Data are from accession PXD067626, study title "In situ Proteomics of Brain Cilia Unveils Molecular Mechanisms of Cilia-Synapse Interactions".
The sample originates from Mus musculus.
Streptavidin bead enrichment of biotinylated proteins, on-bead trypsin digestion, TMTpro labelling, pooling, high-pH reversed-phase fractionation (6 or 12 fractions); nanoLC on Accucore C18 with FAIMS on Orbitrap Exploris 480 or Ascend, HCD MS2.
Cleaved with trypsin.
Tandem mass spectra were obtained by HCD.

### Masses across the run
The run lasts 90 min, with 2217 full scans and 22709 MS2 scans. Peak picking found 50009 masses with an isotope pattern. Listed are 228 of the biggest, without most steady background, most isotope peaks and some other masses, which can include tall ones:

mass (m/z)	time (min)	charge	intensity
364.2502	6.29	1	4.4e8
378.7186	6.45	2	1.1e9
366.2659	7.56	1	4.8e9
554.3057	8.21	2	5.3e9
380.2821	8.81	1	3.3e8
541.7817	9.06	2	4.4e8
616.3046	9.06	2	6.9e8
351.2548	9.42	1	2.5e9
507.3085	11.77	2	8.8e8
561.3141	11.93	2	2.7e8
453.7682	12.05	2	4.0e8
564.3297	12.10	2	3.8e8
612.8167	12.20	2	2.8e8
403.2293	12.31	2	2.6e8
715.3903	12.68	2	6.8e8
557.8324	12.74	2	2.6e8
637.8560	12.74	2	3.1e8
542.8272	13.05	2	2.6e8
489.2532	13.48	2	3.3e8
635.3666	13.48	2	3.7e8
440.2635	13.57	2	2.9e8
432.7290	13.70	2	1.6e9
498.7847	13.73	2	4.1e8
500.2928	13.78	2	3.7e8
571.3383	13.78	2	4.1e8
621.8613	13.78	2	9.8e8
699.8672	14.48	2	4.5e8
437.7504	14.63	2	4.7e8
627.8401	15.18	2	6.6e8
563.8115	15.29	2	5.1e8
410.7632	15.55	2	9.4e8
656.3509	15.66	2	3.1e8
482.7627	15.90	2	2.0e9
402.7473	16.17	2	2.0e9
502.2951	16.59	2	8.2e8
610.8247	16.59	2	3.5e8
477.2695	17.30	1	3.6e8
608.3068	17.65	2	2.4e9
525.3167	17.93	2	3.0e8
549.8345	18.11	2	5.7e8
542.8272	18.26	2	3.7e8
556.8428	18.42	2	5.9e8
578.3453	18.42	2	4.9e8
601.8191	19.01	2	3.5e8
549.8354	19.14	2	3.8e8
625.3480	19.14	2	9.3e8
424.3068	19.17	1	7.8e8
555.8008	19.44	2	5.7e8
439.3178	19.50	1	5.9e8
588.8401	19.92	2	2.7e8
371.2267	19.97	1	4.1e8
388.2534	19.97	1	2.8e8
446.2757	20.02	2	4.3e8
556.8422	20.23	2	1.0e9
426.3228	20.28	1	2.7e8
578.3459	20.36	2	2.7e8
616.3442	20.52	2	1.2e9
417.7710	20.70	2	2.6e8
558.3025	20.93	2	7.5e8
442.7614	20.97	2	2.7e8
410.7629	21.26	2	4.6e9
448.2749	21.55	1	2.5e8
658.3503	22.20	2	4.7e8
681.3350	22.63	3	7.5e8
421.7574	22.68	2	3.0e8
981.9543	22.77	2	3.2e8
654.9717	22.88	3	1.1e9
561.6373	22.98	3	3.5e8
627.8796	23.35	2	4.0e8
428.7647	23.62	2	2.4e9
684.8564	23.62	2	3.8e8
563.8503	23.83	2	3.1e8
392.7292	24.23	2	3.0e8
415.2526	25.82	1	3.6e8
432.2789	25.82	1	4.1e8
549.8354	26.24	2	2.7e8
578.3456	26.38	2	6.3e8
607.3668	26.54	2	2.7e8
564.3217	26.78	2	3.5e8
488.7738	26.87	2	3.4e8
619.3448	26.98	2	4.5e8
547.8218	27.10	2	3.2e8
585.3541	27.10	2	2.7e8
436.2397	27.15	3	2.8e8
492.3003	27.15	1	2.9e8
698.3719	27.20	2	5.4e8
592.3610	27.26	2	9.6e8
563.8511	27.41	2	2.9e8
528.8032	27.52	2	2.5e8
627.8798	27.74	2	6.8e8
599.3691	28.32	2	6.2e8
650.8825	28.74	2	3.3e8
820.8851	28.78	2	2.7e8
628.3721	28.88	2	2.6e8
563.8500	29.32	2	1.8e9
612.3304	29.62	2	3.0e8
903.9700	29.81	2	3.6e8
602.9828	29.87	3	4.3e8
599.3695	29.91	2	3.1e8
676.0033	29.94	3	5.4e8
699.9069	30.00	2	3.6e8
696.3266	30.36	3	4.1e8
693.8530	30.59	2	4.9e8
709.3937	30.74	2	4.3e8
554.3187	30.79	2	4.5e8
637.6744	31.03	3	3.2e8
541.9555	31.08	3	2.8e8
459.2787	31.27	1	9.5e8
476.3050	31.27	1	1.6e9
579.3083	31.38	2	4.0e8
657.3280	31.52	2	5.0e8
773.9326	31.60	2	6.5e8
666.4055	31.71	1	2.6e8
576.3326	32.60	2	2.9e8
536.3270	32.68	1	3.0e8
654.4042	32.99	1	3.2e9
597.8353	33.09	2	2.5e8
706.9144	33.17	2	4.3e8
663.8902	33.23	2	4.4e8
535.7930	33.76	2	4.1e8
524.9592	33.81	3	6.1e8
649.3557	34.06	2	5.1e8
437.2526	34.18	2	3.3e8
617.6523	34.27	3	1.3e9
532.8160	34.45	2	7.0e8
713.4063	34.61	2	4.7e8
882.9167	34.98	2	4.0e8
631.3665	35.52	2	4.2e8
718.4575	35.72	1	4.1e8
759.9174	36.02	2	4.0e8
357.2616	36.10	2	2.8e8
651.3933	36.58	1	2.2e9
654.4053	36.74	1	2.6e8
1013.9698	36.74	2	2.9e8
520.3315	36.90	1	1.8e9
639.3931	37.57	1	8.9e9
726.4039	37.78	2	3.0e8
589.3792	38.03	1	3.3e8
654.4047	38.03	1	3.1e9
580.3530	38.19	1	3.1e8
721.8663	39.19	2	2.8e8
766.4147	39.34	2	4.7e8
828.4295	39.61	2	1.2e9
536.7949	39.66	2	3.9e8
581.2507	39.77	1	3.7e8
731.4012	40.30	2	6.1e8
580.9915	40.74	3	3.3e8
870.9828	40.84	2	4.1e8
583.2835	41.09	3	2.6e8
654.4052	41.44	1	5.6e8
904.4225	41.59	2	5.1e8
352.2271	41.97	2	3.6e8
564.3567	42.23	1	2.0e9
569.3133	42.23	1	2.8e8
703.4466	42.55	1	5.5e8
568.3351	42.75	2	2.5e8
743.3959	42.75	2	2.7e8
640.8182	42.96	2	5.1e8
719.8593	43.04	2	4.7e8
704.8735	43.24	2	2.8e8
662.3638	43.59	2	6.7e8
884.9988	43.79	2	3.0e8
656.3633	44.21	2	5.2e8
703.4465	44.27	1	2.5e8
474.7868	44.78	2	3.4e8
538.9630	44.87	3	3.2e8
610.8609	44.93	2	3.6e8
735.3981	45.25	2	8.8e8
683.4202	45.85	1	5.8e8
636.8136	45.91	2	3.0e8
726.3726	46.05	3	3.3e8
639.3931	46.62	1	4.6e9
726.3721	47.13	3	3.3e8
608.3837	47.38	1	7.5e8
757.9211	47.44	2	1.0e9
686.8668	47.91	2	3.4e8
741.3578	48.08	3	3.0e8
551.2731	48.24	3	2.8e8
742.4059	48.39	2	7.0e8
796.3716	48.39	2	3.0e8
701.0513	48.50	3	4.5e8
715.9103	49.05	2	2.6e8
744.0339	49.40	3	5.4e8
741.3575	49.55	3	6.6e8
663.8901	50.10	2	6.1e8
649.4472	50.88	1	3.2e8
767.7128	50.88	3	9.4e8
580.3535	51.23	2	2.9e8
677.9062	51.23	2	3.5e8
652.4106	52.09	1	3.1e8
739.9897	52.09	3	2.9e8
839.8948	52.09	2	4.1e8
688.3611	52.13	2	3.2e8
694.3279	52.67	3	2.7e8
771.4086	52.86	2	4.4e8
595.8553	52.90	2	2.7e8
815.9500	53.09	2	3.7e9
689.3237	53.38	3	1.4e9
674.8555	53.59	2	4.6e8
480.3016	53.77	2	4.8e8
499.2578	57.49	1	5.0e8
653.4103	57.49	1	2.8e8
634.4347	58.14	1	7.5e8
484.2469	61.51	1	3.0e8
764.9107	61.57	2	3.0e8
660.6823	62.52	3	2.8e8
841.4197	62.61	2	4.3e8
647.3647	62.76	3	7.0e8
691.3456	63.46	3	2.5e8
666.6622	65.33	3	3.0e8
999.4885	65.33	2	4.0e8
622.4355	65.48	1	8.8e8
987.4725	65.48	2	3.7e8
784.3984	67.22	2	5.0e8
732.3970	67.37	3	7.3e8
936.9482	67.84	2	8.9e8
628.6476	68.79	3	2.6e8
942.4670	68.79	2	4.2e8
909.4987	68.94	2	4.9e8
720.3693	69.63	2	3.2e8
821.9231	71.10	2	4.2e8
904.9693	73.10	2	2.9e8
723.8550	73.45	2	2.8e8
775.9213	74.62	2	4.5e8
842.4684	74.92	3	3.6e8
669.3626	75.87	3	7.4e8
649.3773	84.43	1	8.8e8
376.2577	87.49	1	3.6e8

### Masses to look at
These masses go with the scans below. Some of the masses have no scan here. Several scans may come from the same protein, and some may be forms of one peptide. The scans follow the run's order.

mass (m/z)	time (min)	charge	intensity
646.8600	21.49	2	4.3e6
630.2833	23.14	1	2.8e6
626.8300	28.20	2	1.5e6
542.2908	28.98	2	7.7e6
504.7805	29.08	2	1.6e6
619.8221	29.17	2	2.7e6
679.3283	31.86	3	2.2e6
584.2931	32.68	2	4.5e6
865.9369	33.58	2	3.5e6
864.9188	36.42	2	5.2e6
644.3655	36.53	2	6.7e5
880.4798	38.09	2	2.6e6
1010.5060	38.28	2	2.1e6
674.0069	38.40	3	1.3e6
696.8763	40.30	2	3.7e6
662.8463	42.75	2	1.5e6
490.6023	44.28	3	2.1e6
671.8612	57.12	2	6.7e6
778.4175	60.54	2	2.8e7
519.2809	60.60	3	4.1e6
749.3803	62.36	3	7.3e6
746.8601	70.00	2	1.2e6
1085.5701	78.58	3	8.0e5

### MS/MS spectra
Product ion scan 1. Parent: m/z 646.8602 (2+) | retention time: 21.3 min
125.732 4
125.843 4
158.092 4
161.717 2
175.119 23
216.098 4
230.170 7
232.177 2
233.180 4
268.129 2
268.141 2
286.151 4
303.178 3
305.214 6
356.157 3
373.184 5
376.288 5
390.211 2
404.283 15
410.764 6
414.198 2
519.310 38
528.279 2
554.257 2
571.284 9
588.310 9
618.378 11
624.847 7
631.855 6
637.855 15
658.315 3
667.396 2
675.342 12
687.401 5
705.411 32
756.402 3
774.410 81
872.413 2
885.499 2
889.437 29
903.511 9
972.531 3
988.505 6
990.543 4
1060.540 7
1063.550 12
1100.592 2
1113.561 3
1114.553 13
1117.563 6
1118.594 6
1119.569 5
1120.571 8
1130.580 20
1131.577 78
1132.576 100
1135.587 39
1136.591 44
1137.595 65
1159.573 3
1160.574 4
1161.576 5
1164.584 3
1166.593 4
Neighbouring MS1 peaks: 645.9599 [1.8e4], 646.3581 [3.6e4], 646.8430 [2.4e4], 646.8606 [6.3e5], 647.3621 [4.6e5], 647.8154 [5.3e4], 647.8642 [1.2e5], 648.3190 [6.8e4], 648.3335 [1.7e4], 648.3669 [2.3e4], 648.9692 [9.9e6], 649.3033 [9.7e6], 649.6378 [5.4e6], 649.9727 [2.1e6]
Peak labels: 158.09 y1-NH3; 175.12 y1; 216.10 internal-SQ; 286.15 y2-NH3; 303.18 y2; 305.21 cleaved tag; 373.18 y3-NH3; 376.29 a1; 390.21 y3; 404.28 b1; 414.20 internal-PTSQ; 519.31 b2; 571.28 y5-NH3; 588.31 y5; 618.38 b3; 637.86 precursor-H2O++; 658.32 y6-NH3; 675.34 y6; 687.40 b4-H2O; 705.41 b4; 756.40 y7-H2O; 774.41 y7; 872.41 y8-NH3; 885.50 b6-H2O; 889.44 y8; 903.51 b6; 972.53 b7-H2O; 990.54 b7; 1100.59 b8-H2O; 1118.59 b8
Sequence: (tmtpro)-VDVSPTSQR
Match confidence: very strong, 99%
Other contenders: none
From: Aconitate hydratase, mitochondrial (Aco2, Q99KI0)

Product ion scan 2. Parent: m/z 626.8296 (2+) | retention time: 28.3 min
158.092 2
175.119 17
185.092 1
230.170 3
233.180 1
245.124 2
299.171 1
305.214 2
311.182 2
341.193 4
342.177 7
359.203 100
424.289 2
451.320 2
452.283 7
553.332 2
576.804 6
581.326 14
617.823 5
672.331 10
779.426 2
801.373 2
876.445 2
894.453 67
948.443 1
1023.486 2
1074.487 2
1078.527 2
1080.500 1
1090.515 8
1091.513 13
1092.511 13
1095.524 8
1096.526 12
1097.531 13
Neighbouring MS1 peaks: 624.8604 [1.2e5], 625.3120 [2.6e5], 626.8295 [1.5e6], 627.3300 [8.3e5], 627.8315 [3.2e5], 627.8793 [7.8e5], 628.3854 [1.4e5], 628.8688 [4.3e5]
Peak labels: 158.09 y1-NH3; 175.12 y1; 185.09 internal-PS; 245.12 y2-NH3; 305.21 cleaved tag; 341.19 y3-H2O; 342.18 y3-NH3; 359.20 y3; 424.29 a1; 452.28 b1; 553.33 a2; 581.33 b2; 617.82 precursor-H2O++; 672.33 y6; 779.43 b4; 801.37 y7; 876.45 b5-H2O; 894.45 b5; 1078.53 b7
Sequence: (tmtpro)-FEPTDPSR
Match confidence: very strong, 98%
Other contenders: none
From: Isoform 2 of Sodium bicarbonate cotransporter 3 (Slc4a7, Q8BTY2-2) (or a close relative)

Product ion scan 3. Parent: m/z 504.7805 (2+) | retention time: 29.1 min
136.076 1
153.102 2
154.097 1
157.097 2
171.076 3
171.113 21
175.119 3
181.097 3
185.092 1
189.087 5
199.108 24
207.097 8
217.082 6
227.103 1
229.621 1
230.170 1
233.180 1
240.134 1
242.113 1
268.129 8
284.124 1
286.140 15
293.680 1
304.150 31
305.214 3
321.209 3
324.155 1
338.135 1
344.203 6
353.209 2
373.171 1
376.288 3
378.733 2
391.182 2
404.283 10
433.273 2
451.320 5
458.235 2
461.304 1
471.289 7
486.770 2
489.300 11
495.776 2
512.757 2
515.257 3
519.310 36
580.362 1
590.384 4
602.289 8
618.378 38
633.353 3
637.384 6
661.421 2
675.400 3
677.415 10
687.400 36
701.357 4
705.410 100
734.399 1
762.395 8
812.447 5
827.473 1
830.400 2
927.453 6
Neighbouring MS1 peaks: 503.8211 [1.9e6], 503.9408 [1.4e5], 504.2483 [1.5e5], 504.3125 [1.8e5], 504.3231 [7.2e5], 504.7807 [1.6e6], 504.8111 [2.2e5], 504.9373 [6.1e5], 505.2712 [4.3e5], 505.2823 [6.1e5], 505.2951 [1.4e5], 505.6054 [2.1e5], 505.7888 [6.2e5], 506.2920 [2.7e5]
Relative to scan 1, the neutral mass is about 284.16 Da lighter. The peaks in common include scan 1's b1, b2, b3 and b4. Shifted by that mass: that scan's y5 to 304.15 (y3 here), y6 to 391.18 (y4 here).
Peak labels: 157.10 internal-SP-CO; 171.11 internal-PT-CO; 181.10 internal-PT-H2O; 185.09 internal-SP; 189.09 y2-H2O; 199.11 internal-PT; 207.10 y2; 286.14 y3-H2O; 304.15 y3; 305.21 cleaved tag; 373.17 y4-H2O; 376.29 a1; 391.18 y4; 404.28 b1; 495.78 precursor-H2O++; 519.31 b2; 590.38 a3; 618.38 b3; 677.42 a4; 687.40 b4-H2O; 705.41 b4
Sequence: (tmtpro)-VDVSPTS
Match confidence: very strong, 98%
Other contenders: none
From: Aconitate hydratase, mitochondrial (Aco2, Q99KI0)

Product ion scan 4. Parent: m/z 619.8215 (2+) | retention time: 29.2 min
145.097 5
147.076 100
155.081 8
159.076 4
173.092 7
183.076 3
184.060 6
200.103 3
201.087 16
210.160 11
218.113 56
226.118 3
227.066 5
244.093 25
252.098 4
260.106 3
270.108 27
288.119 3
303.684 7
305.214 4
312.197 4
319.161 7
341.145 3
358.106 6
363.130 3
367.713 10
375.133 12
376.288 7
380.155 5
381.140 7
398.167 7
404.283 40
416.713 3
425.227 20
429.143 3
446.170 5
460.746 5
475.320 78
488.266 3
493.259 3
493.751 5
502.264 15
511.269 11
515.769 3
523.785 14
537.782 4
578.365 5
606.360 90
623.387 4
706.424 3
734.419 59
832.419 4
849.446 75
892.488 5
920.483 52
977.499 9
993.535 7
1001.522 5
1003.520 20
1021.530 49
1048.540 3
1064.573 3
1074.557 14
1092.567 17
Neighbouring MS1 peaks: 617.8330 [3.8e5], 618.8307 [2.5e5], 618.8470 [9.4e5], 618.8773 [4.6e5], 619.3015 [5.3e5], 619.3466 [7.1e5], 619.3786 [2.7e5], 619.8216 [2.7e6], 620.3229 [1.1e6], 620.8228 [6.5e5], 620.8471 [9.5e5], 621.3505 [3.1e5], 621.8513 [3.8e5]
Peak labels: 145.10 internal-AT-CO; 147.08 y1; 155.08 internal-AT-H2O; 173.09 internal-AT; 200.10 y2-H2O; 201.09 y2-NH3; 218.11 y2; 244.09 internal-QD; 260.11 internal-MQ; 270.11 internal-DAT-H2O; 288.12 internal-DAT; 305.21 cleaved tag; 319.16 y3; 375.13 internal-MQD; 376.29 a1; 404.28 b1; 446.17 internal-AMQD; 475.32 b2; 578.37 a3; 606.36 b3; 706.42 a4; 734.42 b4; 832.42 b5-NH3; 849.45 b5; 892.49 a6; 920.48 b6; 993.54 a7; 1003.52 b7-H2O; 1021.53 b7; 1064.57 a8; 1074.56 b8-H2O; 1092.57 b8
Sequence: (tmtpro)-VAMQDATAQ
Match confidence: very strong, 99%
Other contenders: none
From: Aconitate hydratase, mitochondrial (Aco2, Q99KI0)

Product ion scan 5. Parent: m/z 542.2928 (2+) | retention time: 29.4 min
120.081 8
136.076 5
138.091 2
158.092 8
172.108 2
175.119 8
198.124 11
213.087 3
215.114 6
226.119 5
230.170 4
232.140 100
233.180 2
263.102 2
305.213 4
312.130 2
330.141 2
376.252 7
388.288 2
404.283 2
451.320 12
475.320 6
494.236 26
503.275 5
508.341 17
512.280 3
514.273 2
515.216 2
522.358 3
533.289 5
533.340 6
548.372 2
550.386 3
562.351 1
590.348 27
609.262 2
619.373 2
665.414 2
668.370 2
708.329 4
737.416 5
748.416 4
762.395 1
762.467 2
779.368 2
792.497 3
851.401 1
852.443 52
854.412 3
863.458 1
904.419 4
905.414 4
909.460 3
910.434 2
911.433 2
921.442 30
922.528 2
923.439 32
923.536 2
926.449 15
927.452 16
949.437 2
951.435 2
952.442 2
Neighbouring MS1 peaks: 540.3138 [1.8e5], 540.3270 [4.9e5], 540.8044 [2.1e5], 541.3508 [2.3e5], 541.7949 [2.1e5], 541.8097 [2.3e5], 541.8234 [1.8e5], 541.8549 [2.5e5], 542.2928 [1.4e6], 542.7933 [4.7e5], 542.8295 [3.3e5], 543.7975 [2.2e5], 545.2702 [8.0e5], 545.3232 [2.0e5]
Peak labels: 120.08 Imm-F; 158.09 y1-NH3; 175.12 y1; 215.11 y2-NH3; 232.14 y2; 263.10 internal-DF; 305.21 cleaved tag; 330.14 y3-NH3; 376.25 b1; 475.32 b2; 494.24 y4; 533.29 precursor-H2O++; 562.35 a3; 590.35 b3; 609.26 y5; 708.33 y6; 737.42 b4; 852.44 b5; 909.46 b6
Sequence: (tmtpro)-AVDFDGR
Match confidence: very strong, 99%
Other contenders: none
From: Bromodomain PHD finger transcription factor (Bptf, A2A654)

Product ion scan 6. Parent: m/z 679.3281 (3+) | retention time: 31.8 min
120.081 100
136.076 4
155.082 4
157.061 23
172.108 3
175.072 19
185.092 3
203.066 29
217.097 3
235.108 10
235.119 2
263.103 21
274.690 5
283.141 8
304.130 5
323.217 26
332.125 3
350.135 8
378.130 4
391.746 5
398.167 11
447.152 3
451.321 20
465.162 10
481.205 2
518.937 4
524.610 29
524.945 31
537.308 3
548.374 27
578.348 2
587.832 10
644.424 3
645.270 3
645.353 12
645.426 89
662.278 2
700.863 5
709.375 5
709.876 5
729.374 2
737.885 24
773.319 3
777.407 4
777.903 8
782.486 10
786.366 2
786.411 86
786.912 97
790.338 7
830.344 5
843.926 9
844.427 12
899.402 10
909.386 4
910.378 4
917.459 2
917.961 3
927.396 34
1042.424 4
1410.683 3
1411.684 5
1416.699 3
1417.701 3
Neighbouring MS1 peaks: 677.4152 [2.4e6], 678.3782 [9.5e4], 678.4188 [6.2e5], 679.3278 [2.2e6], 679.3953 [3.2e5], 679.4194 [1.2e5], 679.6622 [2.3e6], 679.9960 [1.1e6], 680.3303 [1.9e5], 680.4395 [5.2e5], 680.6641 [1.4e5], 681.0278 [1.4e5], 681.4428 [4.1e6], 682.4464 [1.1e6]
Peak labels: 120.08 Imm-F; 136.08 Imm-Y; 155.08 internal-PG; 175.07 a2; 203.07 b2; 235.11 internal-DF-CO; 235.12 internal-HP; 263.10 internal-DF; 274.69 y2++; 283.14 internal-PGQ; 323.22 y3++; 332.13 b3-H2O; 350.14 b3; 378.13 internal-DFD; 391.75 y4++; 398.17 internal-DPGQ; 447.15 b4-H2O; 451.32 y1; 465.16 b4; 537.31 y6++; 548.37 y2; 587.83 y7++; 645.43 y3; 662.28 internal-PGQDTY; 700.86 y9-NH3++; 709.38 y9++; 709.88 y9++ isotope; 729.37 y10-NH3++; 737.89 y10++; 777.41 y11-H2O++; 777.90 y11-NH3++; 782.49 y4; 786.41 y11++; 786.91 y11++ isotope; 843.93 y12++; 844.43 y12++ isotope; 917.46 y13++; 917.96 y13++ isotope
Sequence: SDFDPGQDTYQHPPK(tmtpro)
Match confidence: very strong, 99%
Other contenders: none
From: Aconitate hydratase, mitochondrial (Aco2, Q99KI0)

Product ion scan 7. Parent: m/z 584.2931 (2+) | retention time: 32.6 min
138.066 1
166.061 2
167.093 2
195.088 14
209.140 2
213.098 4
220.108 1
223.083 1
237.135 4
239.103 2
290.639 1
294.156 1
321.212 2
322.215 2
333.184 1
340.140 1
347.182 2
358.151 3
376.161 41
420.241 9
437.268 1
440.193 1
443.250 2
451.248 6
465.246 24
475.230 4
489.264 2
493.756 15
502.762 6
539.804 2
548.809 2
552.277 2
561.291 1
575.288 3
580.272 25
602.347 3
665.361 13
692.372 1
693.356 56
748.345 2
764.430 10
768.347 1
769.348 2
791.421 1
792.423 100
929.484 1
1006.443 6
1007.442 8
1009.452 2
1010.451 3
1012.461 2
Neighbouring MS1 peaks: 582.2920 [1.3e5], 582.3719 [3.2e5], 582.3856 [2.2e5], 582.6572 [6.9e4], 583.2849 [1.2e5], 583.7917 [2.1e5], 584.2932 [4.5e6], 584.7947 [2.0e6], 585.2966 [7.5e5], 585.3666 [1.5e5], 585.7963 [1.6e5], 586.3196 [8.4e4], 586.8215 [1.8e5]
Peak labels: 167.09 internal-HG-CO; 195.09 internal-HG; 209.14 internal-VH-CO; 237.14 internal-VH; 239.10 y2; 294.16 internal-VHG; 358.15 y3-H2O; 376.16 y3; 420.24 b1; 465.25 b5++; 475.23 y4; 493.76 b6++; 552.28 a2; 575.29 precursor-H2O++; 580.27 b2; 665.36 a3; 693.36 b3; 748.35 y6; 764.43 a4; 792.42 b4; 929.48 b5
Sequence: (tmtpro)-DC(cam)IVHGY
Match confidence: very strong, 99%
Other contenders: none
From: Beta-adrenergic receptor kinase 1 (Grk2, Q99MK8)

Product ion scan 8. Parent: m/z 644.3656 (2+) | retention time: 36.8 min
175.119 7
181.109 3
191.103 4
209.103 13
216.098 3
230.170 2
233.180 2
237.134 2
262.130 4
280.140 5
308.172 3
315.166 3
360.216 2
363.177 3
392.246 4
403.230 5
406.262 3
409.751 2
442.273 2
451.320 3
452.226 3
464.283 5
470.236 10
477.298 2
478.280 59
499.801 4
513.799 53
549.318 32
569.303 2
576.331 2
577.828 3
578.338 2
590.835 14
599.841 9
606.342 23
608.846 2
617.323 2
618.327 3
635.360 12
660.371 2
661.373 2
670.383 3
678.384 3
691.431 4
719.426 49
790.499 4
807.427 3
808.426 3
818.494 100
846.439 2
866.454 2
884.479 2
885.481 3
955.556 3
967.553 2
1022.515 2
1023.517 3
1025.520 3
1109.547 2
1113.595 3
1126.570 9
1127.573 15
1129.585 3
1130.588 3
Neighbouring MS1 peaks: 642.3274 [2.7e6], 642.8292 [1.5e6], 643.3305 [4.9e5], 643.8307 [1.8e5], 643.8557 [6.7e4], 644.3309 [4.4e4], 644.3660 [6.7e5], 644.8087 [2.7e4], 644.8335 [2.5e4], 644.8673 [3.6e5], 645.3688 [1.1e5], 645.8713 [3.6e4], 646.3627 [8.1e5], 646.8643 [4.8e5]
Peak labels: 181.11 internal-HA-CO; 191.10 y2; 209.10 internal-HA; 237.13 internal-VH; 280.14 internal-HAA; 308.17 internal-VHA; 315.17 y4-H2O; 406.26 b1; 452.23 y5-H2O; 470.24 y5; 477.30 b2; 478.28 b6++; 513.80 b7++; 549.32 b8++; 569.30 y6; 590.84 b9-H2O++; 599.84 b9++; 606.34 b3; 635.36 precursor-H2O++; 691.43 a4; 719.43 b4; 790.50 a5; 818.49 b5; 955.56 b6
Sequence: (tmtpro)-TAEIVHAATA
Match confidence: very strong, 99%
Other contenders: none
From: Dual E2 ubiquitin-conjugating enzyme/E3 ubiquitin-protein ligase BIRC6 (Birc6, O88738)

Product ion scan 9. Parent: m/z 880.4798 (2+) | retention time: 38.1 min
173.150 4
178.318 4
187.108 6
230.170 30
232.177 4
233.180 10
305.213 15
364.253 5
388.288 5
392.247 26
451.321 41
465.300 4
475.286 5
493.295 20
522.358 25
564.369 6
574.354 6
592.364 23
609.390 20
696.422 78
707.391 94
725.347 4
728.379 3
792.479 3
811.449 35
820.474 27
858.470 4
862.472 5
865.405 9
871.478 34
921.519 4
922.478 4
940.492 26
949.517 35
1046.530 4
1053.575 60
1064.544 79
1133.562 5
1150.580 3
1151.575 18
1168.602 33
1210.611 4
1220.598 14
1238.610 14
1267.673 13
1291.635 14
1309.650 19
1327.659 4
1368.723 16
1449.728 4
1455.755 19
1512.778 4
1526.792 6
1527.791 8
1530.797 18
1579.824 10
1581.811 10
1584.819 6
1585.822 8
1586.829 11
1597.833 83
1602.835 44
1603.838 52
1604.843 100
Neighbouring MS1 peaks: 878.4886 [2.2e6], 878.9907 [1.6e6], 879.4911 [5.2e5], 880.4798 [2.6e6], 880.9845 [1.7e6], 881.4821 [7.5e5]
Peak labels: 305.21 cleaved tag; 364.25 a1; 392.25 b1; 451.32 y1; 465.30 a2; 475.29 b2-H2O; 493.30 b2; 522.36 y2; 564.37 a3; 574.35 b3-H2O; 592.36 b3; 609.39 y3; 696.42 y4; 707.39 b4; 792.48 a5; 811.45 y5; 820.47 b5; 871.48 precursor-H2O++; 921.52 a6; 922.48 y6-H2O; 940.49 y6; 949.52 b6; 1046.53 b7-H2O; 1053.58 y7; 1064.54 b7; 1133.56 b8-H2O; 1151.58 b8; 1168.60 y8; 1210.61 a9; 1220.60 b9-H2O; 1238.61 b9; 1267.67 y9; 1291.64 b10-H2O; 1309.65 b10; 1368.72 y10
Sequence: (tmtpro)-STVDLEDSSAK(tmtpro)
Match confidence: very strong, 99%
Other contenders: none
From: Biorientation of chromosomes in cell division protein 1-like 1 (Bod1l, E9Q6J5)

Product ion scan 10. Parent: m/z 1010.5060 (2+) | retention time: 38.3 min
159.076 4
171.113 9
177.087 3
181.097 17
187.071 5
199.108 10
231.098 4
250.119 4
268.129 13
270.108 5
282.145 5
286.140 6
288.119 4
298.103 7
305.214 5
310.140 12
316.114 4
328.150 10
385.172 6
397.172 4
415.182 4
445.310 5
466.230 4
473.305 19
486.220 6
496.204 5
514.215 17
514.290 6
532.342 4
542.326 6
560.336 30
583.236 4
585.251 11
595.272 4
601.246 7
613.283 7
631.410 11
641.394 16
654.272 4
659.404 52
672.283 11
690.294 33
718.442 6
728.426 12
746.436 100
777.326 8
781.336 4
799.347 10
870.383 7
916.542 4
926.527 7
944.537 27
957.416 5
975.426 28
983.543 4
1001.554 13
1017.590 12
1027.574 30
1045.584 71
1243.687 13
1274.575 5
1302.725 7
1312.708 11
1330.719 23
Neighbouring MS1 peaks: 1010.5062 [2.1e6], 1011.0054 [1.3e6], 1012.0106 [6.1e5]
Peak labels: 159.08 y2-H2O; 171.11 internal-PT-CO; 177.09 y2; 181.10 internal-PT-H2O; 187.07 internal-EG; 199.11 internal-PT; 231.10 internal-TE; 268.13 internal-SPT-H2O; 286.14 internal-SPT; 288.12 y3-H2O; 298.10 internal-EGE-H2O; 305.21 cleaved tag; 310.14 internal-PTE-H2O; 316.11 internal-EGE; 328.15 internal-PTE; 385.17 internal-PTEG; 415.18 internal-SPTE; 445.31 a2; 473.31 b2; 514.22 internal-PTEGE; 532.34 a3; 542.33 b3-H2O; 560.34 b3; 585.25 internal-PTEGEA; 613.28 internal-PTSPTE; 631.41 a4; 641.39 b4-H2O; 659.40 b4; 672.28 y7-H2O; 690.29 y7; 718.44 a5; 728.43 b5-H2O; 746.44 b5; 777.33 y8; 916.54 a7; 926.53 b7-H2O; 944.54 b7; 957.42 y10-H2O; 975.43 y10; 1017.59 a8; 1027.57 b8-H2O; 1045.58 b8; 1243.69 b10; 1274.58 y13; 1302.73 a11; 1312.71 b11-H2O; 1330.72 b11
Sequence: (tmtpro)-PASVSPTTPTSPTEGEAS
Match confidence: very strong, 99%
Other contenders: none
From: Cytoplasmic dynein 1 light intermediate chain 1 (Dync1li1, Q8R1Q8)

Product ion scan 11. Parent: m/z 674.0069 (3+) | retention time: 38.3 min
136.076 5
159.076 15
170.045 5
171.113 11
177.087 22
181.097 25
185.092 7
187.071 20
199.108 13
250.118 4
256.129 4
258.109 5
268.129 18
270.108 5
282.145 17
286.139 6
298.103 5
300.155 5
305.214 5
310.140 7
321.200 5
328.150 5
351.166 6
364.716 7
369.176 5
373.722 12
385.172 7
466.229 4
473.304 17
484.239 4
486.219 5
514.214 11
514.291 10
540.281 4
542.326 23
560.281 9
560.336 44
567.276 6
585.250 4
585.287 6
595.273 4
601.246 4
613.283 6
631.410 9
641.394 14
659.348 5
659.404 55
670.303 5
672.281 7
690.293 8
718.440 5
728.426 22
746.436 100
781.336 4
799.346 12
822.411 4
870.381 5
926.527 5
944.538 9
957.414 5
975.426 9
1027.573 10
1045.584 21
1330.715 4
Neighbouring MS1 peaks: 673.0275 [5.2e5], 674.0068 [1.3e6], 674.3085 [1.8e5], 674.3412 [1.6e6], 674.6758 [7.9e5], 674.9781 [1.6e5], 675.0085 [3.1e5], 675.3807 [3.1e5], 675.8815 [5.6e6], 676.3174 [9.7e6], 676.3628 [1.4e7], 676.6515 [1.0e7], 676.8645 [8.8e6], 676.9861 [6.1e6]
The same neutral mass as scan 10, at another charge and at about the same time. Shared peaks include that scan's b4, b5, b7, b8, b11, y2, y7 and y10.
Peak labels: 159.08 y2-H2O; 171.11 internal-PT-CO; 177.09 y2; 181.10 internal-PT-H2O; 185.09 internal-SP; 187.07 internal-EG; 199.11 internal-PT; 258.11 internal-GEA; 268.13 internal-SPT-H2O; 282.15 internal-PTT-H2O; 286.14 internal-SPT; 300.16 internal-PTT; 305.21 cleaved tag; 310.14 internal-PTE-H2O; 328.15 internal-PTE; 385.17 internal-PTEG; 473.30 b2; 484.24 internal-PTSPT; 514.21 internal-PTEGE; 542.33 b3-H2O; 560.34 b3; 585.25 internal-PTEGEA; 585.29 internal-PTTPTS; 613.28 internal-PTSPTE; 631.41 a4; 641.39 b4-H2O; 659.40 b4; 672.28 y7-H2O; 690.29 y7; 718.44 a5; 728.43 b5-H2O; 746.44 b5; 926.53 b7-H2O; 944.54 b7; 957.41 y10-H2O; 975.43 y10; 1027.57 b8-H2O; 1045.58 b8; 1330.72 b11
Sequence: (tmtpro)-PASVSPTTPTSPTEGEAS
Match confidence: strong, 90%
Other contenders: none
From: Cytoplasmic dynein 1 light intermediate chain 1 (Dync1li1, Q8R1Q8)

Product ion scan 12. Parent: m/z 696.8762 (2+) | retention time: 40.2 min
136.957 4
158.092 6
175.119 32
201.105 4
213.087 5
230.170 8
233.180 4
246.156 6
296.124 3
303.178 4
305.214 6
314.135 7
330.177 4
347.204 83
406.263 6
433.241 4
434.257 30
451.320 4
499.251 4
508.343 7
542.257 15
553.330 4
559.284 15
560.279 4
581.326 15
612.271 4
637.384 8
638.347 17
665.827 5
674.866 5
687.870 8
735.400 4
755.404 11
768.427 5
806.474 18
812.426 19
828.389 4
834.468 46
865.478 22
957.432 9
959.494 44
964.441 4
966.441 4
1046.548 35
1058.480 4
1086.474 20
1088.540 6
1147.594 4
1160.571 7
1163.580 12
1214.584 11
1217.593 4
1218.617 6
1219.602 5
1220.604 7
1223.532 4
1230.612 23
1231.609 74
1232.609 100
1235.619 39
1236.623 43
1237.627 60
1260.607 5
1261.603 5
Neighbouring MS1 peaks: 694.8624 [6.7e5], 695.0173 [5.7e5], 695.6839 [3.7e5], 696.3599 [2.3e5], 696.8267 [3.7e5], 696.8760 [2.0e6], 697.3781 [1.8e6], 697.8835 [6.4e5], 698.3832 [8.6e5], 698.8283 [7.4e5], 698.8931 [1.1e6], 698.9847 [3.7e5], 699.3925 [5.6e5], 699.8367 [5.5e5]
Peak labels: 158.09 y1-NH3; 175.12 y1; 213.09 internal-PD; 246.16 y2; 296.12 internal-PDT-H2O; 305.21 cleaved tag; 314.14 internal-PDT; 330.18 y3-NH3; 347.20 y3; 406.26 a1; 434.26 b1; 542.26 y5-NH3; 553.33 a2; 559.28 y5; 581.33 b2; 638.35 b3; 687.87 precursor-H2O++; 735.40 b4; 755.40 y7; 806.47 a5; 812.43 y8; 834.47 b5; 959.49 y9; 1046.55 b7; 1147.59 b8
Sequence: (tmtpro)-EFGPVPDTAR
Match confidence: very strong, 99%
Other contenders: none
From: Aconitate hydratase, mitochondrial (Aco2, Q99KI0)

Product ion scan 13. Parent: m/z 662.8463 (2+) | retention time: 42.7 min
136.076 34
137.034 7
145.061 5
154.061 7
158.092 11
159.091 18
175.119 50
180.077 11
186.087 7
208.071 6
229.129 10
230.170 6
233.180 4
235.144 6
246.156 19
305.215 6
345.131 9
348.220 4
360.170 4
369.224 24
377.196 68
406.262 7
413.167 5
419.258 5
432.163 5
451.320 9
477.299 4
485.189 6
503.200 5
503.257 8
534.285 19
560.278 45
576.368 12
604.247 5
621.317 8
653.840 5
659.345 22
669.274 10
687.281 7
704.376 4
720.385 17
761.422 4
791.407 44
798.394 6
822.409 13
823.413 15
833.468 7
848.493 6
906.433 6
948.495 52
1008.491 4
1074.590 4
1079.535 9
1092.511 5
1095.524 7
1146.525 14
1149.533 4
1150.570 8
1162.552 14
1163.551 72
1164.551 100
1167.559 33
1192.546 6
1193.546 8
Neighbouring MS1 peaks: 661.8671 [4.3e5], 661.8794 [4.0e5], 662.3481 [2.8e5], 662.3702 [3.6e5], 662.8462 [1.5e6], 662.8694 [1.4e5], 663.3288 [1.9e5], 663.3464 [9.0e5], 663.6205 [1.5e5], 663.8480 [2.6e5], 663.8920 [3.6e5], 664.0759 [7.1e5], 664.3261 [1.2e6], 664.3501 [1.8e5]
Peak labels: 158.09 y1-NH3; 175.12 y1; 229.13 y2-NH3; 246.16 y2; 305.22 cleaved tag; 360.17 y3-NH3; 377.20 y3; 419.26 b1; 534.29 b2; 621.32 b3; 653.84 precursor-H2O++; 704.38 y6; 720.39 b4; 791.41 y7; 833.47 b5; 906.43 y8; 948.50 b6; 1079.54 b7; 1150.57 b8
Sequence: (tmtpro)-NDSVLDMAR
Match confidence: very strong, 99%
Other contenders: none
From: Dual E2 ubiquitin-conjugating enzyme/E3 ubiquitin-protein ligase BIRC6 (Birc6, O88738)

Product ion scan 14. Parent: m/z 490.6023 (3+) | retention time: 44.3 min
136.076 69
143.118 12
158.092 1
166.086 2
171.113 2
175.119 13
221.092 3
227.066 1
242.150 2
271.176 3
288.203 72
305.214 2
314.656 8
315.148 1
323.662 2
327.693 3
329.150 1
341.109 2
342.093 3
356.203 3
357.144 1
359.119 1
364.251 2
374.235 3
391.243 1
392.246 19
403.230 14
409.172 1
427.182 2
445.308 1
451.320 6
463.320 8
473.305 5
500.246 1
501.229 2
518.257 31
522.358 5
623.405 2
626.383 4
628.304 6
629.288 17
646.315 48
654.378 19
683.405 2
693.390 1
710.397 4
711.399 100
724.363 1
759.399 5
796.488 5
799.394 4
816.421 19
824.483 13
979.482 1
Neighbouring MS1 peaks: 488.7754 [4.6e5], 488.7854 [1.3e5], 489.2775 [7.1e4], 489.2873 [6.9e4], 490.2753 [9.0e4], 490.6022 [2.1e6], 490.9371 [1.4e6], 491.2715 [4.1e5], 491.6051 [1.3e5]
Peak labels: 136.08 Imm-Y; 143.12 internal-GL-CO; 158.09 y1-NH3; 171.11 internal-GL; 175.12 y1; 221.09 internal-YG; 242.15 internal-LQ; 271.18 y2-NH3; 288.20 y2; 305.21 cleaved tag; 314.66 y5-H2O++; 315.15 y5-NH3++; 323.66 y5++; 359.12 internal-QN(deam)D; 364.25 a1; 392.25 b1; 403.23 y3; 463.32 a2; 473.31 b2-H2O; 500.25 y4-H2O; 501.23 y4-NH3; 518.26 y4; 626.38 a3; 628.30 y5-H2O; 629.29 y5-NH3; 646.32 y5; 654.38 b3; 683.41 a4; 693.39 b4-H2O; 711.40 b4; 759.40 y6; 796.49 a5; 799.39 y7-NH3; 816.42 y7; 824.48 b5; 979.48 y8
Sequence: (tmtpro)-SVYGLQN(deam)DIR
Match confidence: very strong, 99%
Other contenders: none
From: Regulator of G-protein signaling 7 (Rgs7, O54829)

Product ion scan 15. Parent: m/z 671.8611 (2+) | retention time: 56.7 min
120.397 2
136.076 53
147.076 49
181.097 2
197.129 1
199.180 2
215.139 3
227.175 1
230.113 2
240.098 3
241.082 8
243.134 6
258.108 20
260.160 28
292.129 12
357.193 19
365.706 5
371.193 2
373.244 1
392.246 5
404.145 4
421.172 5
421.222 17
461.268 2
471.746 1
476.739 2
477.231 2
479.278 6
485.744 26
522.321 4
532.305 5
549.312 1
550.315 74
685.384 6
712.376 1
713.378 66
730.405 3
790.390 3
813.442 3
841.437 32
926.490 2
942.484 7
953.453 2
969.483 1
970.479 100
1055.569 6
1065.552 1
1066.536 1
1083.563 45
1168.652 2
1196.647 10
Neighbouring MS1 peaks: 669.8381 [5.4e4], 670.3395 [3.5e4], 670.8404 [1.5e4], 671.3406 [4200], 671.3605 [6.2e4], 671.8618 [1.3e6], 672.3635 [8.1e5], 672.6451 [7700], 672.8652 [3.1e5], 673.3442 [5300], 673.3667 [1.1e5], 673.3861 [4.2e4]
Peak labels: 136.08 Imm-Y; 147.08 y1; 199.18 internal-LL-CO; 227.18 internal-LL; 230.11 internal-QE-CO; 240.10 internal-QE-H2O; 243.13 y2-NH3; 258.11 internal-QE; 260.16 y2; 292.13 internal-YQ; 371.19 internal-QEL; 373.24 y3; 392.25 b1; 421.17 internal-YQE; 461.27 b2-H2O; 479.28 b2; 522.32 a3; 532.31 b3-H2O; 550.32 b3; 685.38 a4; 713.38 b4; 813.44 a5; 841.44 b5; 942.48 a6; 953.45 b6-NH3; 970.48 b6; 1055.57 a7; 1065.55 b7-H2O; 1066.54 b7-NH3; 1083.56 b7; 1168.65 a8; 1196.65 b8
Sequence: (tmtpro)-SSAYQELLQ
Match confidence: very strong, 99%
Other contenders: none
From: Regulator of G-protein signaling 7 (Rgs7, O54829)

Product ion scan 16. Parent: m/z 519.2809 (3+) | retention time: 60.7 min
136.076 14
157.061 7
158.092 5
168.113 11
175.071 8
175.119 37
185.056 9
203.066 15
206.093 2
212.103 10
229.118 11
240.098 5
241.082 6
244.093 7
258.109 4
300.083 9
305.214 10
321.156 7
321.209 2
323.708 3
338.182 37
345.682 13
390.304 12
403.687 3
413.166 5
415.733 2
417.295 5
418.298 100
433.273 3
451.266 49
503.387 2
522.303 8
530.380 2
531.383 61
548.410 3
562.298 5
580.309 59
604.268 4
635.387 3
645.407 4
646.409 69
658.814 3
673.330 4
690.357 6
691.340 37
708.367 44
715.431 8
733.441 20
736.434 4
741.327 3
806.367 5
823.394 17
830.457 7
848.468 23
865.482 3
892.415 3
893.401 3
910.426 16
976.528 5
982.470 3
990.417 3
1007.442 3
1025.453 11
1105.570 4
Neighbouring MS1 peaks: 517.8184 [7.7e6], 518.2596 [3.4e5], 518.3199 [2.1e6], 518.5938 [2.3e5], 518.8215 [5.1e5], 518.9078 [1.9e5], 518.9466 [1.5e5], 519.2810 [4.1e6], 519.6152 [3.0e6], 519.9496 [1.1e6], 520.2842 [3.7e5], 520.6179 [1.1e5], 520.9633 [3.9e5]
Peak labels: 136.08 Imm-Y; 158.09 y1-NH3; 175.07 internal-DS-CO; 175.12 y1; 185.06 internal-DS-H2O; 203.07 internal-DS; 229.12 internal-LD; 240.10 internal-QE-H2O; 244.09 internal-DQ; 258.11 internal-QE; 305.21 cleaved tag; 321.16 y2-NH3; 338.18 y2; 345.68 y5-H2O++; 390.30 a1; 403.69 y6-NH3++; 418.30 b1; 451.27 y3; 503.39 a2; 531.38 b2; 562.30 y4-H2O; 580.31 y4; 646.41 b3; 690.36 y5-H2O; 691.34 y5-NH3; 708.37 y5; 715.43 b4-H2O; 733.44 b4; 806.37 y6-NH3; 823.39 y6; 830.46 b5-H2O; 848.47 b5; 892.42 y7-H2O; 893.40 y7-NH3; 910.43 y7; 976.53 b6; 1007.44 y8-H2O; 1025.45 y8; 1105.57 b7
Sequence: (tmtpro)-LLDSDQELYR
Match confidence: very strong, 99%
Other contenders: none
From: Beta-adrenergic receptor kinase 1 (Grk2, Q99MK8)

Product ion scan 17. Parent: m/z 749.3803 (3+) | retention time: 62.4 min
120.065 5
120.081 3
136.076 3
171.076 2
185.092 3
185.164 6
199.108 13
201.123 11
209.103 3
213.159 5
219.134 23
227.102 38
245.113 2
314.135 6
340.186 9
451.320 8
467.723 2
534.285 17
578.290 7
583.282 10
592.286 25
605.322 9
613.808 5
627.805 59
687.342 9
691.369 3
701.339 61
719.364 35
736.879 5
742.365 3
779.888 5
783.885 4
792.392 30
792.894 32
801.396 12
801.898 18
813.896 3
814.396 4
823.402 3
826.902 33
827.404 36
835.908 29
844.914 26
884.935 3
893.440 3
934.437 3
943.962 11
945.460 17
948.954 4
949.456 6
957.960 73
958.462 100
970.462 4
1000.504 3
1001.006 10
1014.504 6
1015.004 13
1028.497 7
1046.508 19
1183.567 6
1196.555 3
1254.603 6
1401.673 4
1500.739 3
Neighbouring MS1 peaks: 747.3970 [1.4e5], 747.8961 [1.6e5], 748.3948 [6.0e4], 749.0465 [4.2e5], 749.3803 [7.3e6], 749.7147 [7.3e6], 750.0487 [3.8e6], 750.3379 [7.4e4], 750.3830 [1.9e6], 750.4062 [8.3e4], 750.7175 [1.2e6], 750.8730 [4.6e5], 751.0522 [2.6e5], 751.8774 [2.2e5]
Peak labels: 120.07 y1; 120.08 Imm-F; 185.09 internal-SP; 185.16 internal-IV-CO; 199.11 internal-PE-CO; 201.12 y2-H2O; 209.10 internal-HA; 213.16 internal-IV; 219.13 y2; 227.10 internal-PE; 314.14 internal-SPE; 340.19 internal-PEI; 534.29 b2; 583.28 b8-H2O++; 592.29 b8++; 605.32 b3; 627.81 b9++; 691.37 a4; 701.34 b10++; 719.36 b4; 742.37 b11-NH3++; 792.39 b12-H2O++; 792.89 b12-H2O++ isotope; 801.40 b12++; 801.90 b12++ isotope; 835.91 b13-H2O++; 844.91 b13++; 893.44 b14++; 945.46 b6; 948.95 b15-H2O++; 949.46 b15-NH3++; 957.96 b15++; 958.46 b15++ isotope; 1014.50 b16++; 1015.00 b16++ isotope; 1028.50 b7-H2O; 1046.51 b7; 1183.57 b8; 1254.60 b9; 1401.67 b10; 1500.74 b11
Sequence: (tmtpro)-NDANPETHAFVTSPEIVT
Match confidence: very strong, 99%
Other contenders: none
From: Aconitate hydratase, mitochondrial (Aco2, Q99KI0)

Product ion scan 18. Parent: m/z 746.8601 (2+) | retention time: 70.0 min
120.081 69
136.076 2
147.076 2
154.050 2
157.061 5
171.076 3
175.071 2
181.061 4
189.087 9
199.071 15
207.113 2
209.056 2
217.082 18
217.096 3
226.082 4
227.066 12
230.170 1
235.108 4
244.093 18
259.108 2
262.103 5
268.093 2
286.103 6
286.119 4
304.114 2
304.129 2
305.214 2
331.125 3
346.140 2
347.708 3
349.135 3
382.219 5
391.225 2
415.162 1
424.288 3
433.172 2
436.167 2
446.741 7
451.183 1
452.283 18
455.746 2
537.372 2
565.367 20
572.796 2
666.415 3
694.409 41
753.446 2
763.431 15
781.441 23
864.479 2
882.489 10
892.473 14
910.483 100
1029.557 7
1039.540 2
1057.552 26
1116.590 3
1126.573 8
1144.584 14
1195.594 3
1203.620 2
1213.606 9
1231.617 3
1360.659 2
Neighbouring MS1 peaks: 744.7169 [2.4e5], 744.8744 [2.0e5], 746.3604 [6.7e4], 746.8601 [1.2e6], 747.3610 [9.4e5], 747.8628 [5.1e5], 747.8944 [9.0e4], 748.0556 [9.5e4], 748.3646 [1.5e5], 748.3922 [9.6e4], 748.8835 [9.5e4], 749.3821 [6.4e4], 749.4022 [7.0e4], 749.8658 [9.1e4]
Peak labels: 120.08 Imm-F; 147.08 internal-SS-CO; 157.06 internal-SS-H2O; 175.07 internal-SS; 189.09 internal-ES-CO; 199.07 internal-ES-H2O; 207.11 internal-FS-CO; 217.08 internal-ES; 217.10 internal-FS-H2O; 235.11 internal-FS; 244.09 y2-H2O; 262.10 y2; 286.10 internal-SSE-H2O; 304.11 internal-SSE; 305.21 cleaved tag; 331.13 y3-H2O; 349.14 y3; 424.29 a1; 436.17 y4; 451.18 internal-SEFS; 452.28 b1; 537.37 a2; 565.37 b2; 666.42 a3; 694.41 b3; 753.45 a4; 763.43 b4-H2O; 781.44 b4; 882.49 a5; 892.47 b5-H2O; 910.48 b5; 1029.56 a6; 1039.54 b6-H2O; 1057.55 b6; 1116.59 a7; 1126.57 b7-H2O; 1144.58 b7; 1203.62 a8; 1213.61 b8-H2O; 1231.62 b8; 1360.66 b9
Sequence: (tmtpro)-FLESEFSSEN
Match confidence: very strong, 99%
Other contenders: none
From: Regulator of G-protein signaling 7 (Rgs7, O54829) (or a close relative)

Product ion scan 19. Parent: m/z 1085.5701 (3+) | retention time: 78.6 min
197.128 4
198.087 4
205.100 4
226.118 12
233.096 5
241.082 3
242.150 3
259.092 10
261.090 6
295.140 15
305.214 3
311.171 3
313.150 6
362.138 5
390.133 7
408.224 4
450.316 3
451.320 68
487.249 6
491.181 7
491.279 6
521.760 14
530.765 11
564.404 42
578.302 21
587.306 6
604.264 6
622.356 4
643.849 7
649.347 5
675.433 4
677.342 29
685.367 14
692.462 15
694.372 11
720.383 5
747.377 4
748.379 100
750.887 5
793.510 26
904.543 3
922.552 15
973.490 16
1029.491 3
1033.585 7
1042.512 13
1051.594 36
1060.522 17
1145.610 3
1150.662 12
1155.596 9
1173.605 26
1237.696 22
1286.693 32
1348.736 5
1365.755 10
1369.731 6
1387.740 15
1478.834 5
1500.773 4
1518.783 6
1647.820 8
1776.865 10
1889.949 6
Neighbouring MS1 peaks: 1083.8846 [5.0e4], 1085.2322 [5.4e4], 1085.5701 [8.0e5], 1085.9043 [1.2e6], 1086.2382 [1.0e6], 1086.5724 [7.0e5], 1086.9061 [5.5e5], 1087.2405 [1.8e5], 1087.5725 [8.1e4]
Peak labels: 205.10 internal-TM-CO; 226.12 internal-PQ; 233.10 internal-TM; 241.08 internal-EE-H2O; 242.15 internal-IQ; 259.09 internal-EE; 261.09 internal-ME; 295.14 internal-PQS-H2O; 305.21 cleaved tag; 313.15 internal-PQS; 362.14 internal-TME; 390.13 internal-MEE; 451.32 y1; 491.18 internal-TMEE; 491.28 b2; 564.40 y2; 649.35 a4; 675.43 y3-NH3; 677.34 b4; 692.46 y3; 720.38 a5; 748.38 b5; 793.51 y4; 904.54 y5-H2O; 922.55 y5; 973.49 b7; 1033.59 y6-H2O; 1042.51 b8-H2O; 1051.59 y6; 1060.52 b8; 1145.61 a9; 1150.66 y7; 1155.60 b9-H2O; 1173.61 b9; 1237.70 y8; 1286.69 b10; 1348.74 y9-NH3; 1365.76 y9; 1369.73 b11-H2O; 1387.74 b11; 1478.83 y10; 1500.77 b12-H2O; 1518.78 b12; 1647.82 b13; 1776.87 b14; 1889.95 b15
Sequence: (tmtpro)-GEGEAPQSLLTMEEIQSVEETQIK(tmtpro)
Match confidence: very strong, 99%
Other contenders: none
From: Beta-adrenergic receptor kinase 1 (Grk2, Q99MK8)

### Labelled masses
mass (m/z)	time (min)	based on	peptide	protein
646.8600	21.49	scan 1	(tmtpro)-VDVSPTSQR	Aco2
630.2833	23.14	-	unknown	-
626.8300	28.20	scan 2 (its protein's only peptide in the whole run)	(tmtpro)-FEPTDPSR	Slc4a7 (or a close relative) (rests on one peptide)
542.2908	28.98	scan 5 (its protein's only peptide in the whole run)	(tmtpro)-AVDFDGR	Bptf (rests on one peptide)
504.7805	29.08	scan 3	(tmtpro)-VDVSPTS	Aco2
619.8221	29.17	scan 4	(tmtpro)-VAMQDATAQ	Aco2
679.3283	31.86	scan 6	SDFDPGQDTYQHPPK(tmtpro)	Aco2
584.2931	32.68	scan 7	(tmtpro)-DC(cam)IVHGY	Grk2
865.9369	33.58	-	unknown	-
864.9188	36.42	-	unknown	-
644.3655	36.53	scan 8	(tmtpro)-TAEIVHAATA	Birc6
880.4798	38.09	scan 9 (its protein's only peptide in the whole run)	(tmtpro)-STVDLEDSSAK(tmtpro)	Bod1l (rests on one peptide)
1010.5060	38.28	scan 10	(tmtpro)-PASVSPTTPTSPTEGEAS	Dync1li1
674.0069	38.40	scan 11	(tmtpro)-PASVSPTTPTSPTEGEAS	Dync1li1
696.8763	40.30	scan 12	(tmtpro)-EFGPVPDTAR	Aco2
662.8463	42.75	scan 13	(tmtpro)-NDSVLDMAR	Birc6
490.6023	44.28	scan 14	(tmtpro)-SVYGLQN(deam)DIR	Rgs7
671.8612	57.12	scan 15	(tmtpro)-SSAYQELLQ	Rgs7
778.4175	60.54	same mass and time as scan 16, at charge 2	(tmtpro)-LLDSDQELYR	Grk2
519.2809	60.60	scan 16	(tmtpro)-LLDSDQELYR	Grk2
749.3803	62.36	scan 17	(tmtpro)-NDANPETHAFVTSPEIVT	Aco2
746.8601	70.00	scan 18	(tmtpro)-FLESEFSSEN	Rgs7 (or a close relative)
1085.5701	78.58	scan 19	(tmtpro)-GEGEAPQSLLTMEEIQSVEETQIK(tmtpro)	Grk2

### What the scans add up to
- Scans 1, 3, 4, 6, 12 and 17: 6 peptides of Aconitate hydratase, mitochondrial (Aco2, Q99KI0). These scans cover residues 96-104, 480-497, 535-549, 556-564 and 639-648 of its 780 residues.
- Scans 7, 16 and 19: 3 peptides of Beta-adrenergic receptor kinase 1 (Grk2, Q99MK8). These scans cover residues 498-507, 558-564 and 592-615 of its 689 residues.
- Scans 8 and 13: 2 peptides of Dual E2 ubiquitin-conjugating enzyme/E3 ubiquitin-protein ligase BIRC6 (Birc6, O88738). These scans cover residues 4403-4411 and 4509-4518 of its 4882 residues.
- Scans 14, 15 and 18: 3 peptides of Regulator of G-protein signaling 7 (Rgs7, O54829). These scans cover residues 229-238, 350-359 and 441-449 of its 469 residues. 1 of the peptides could also come from a close relative.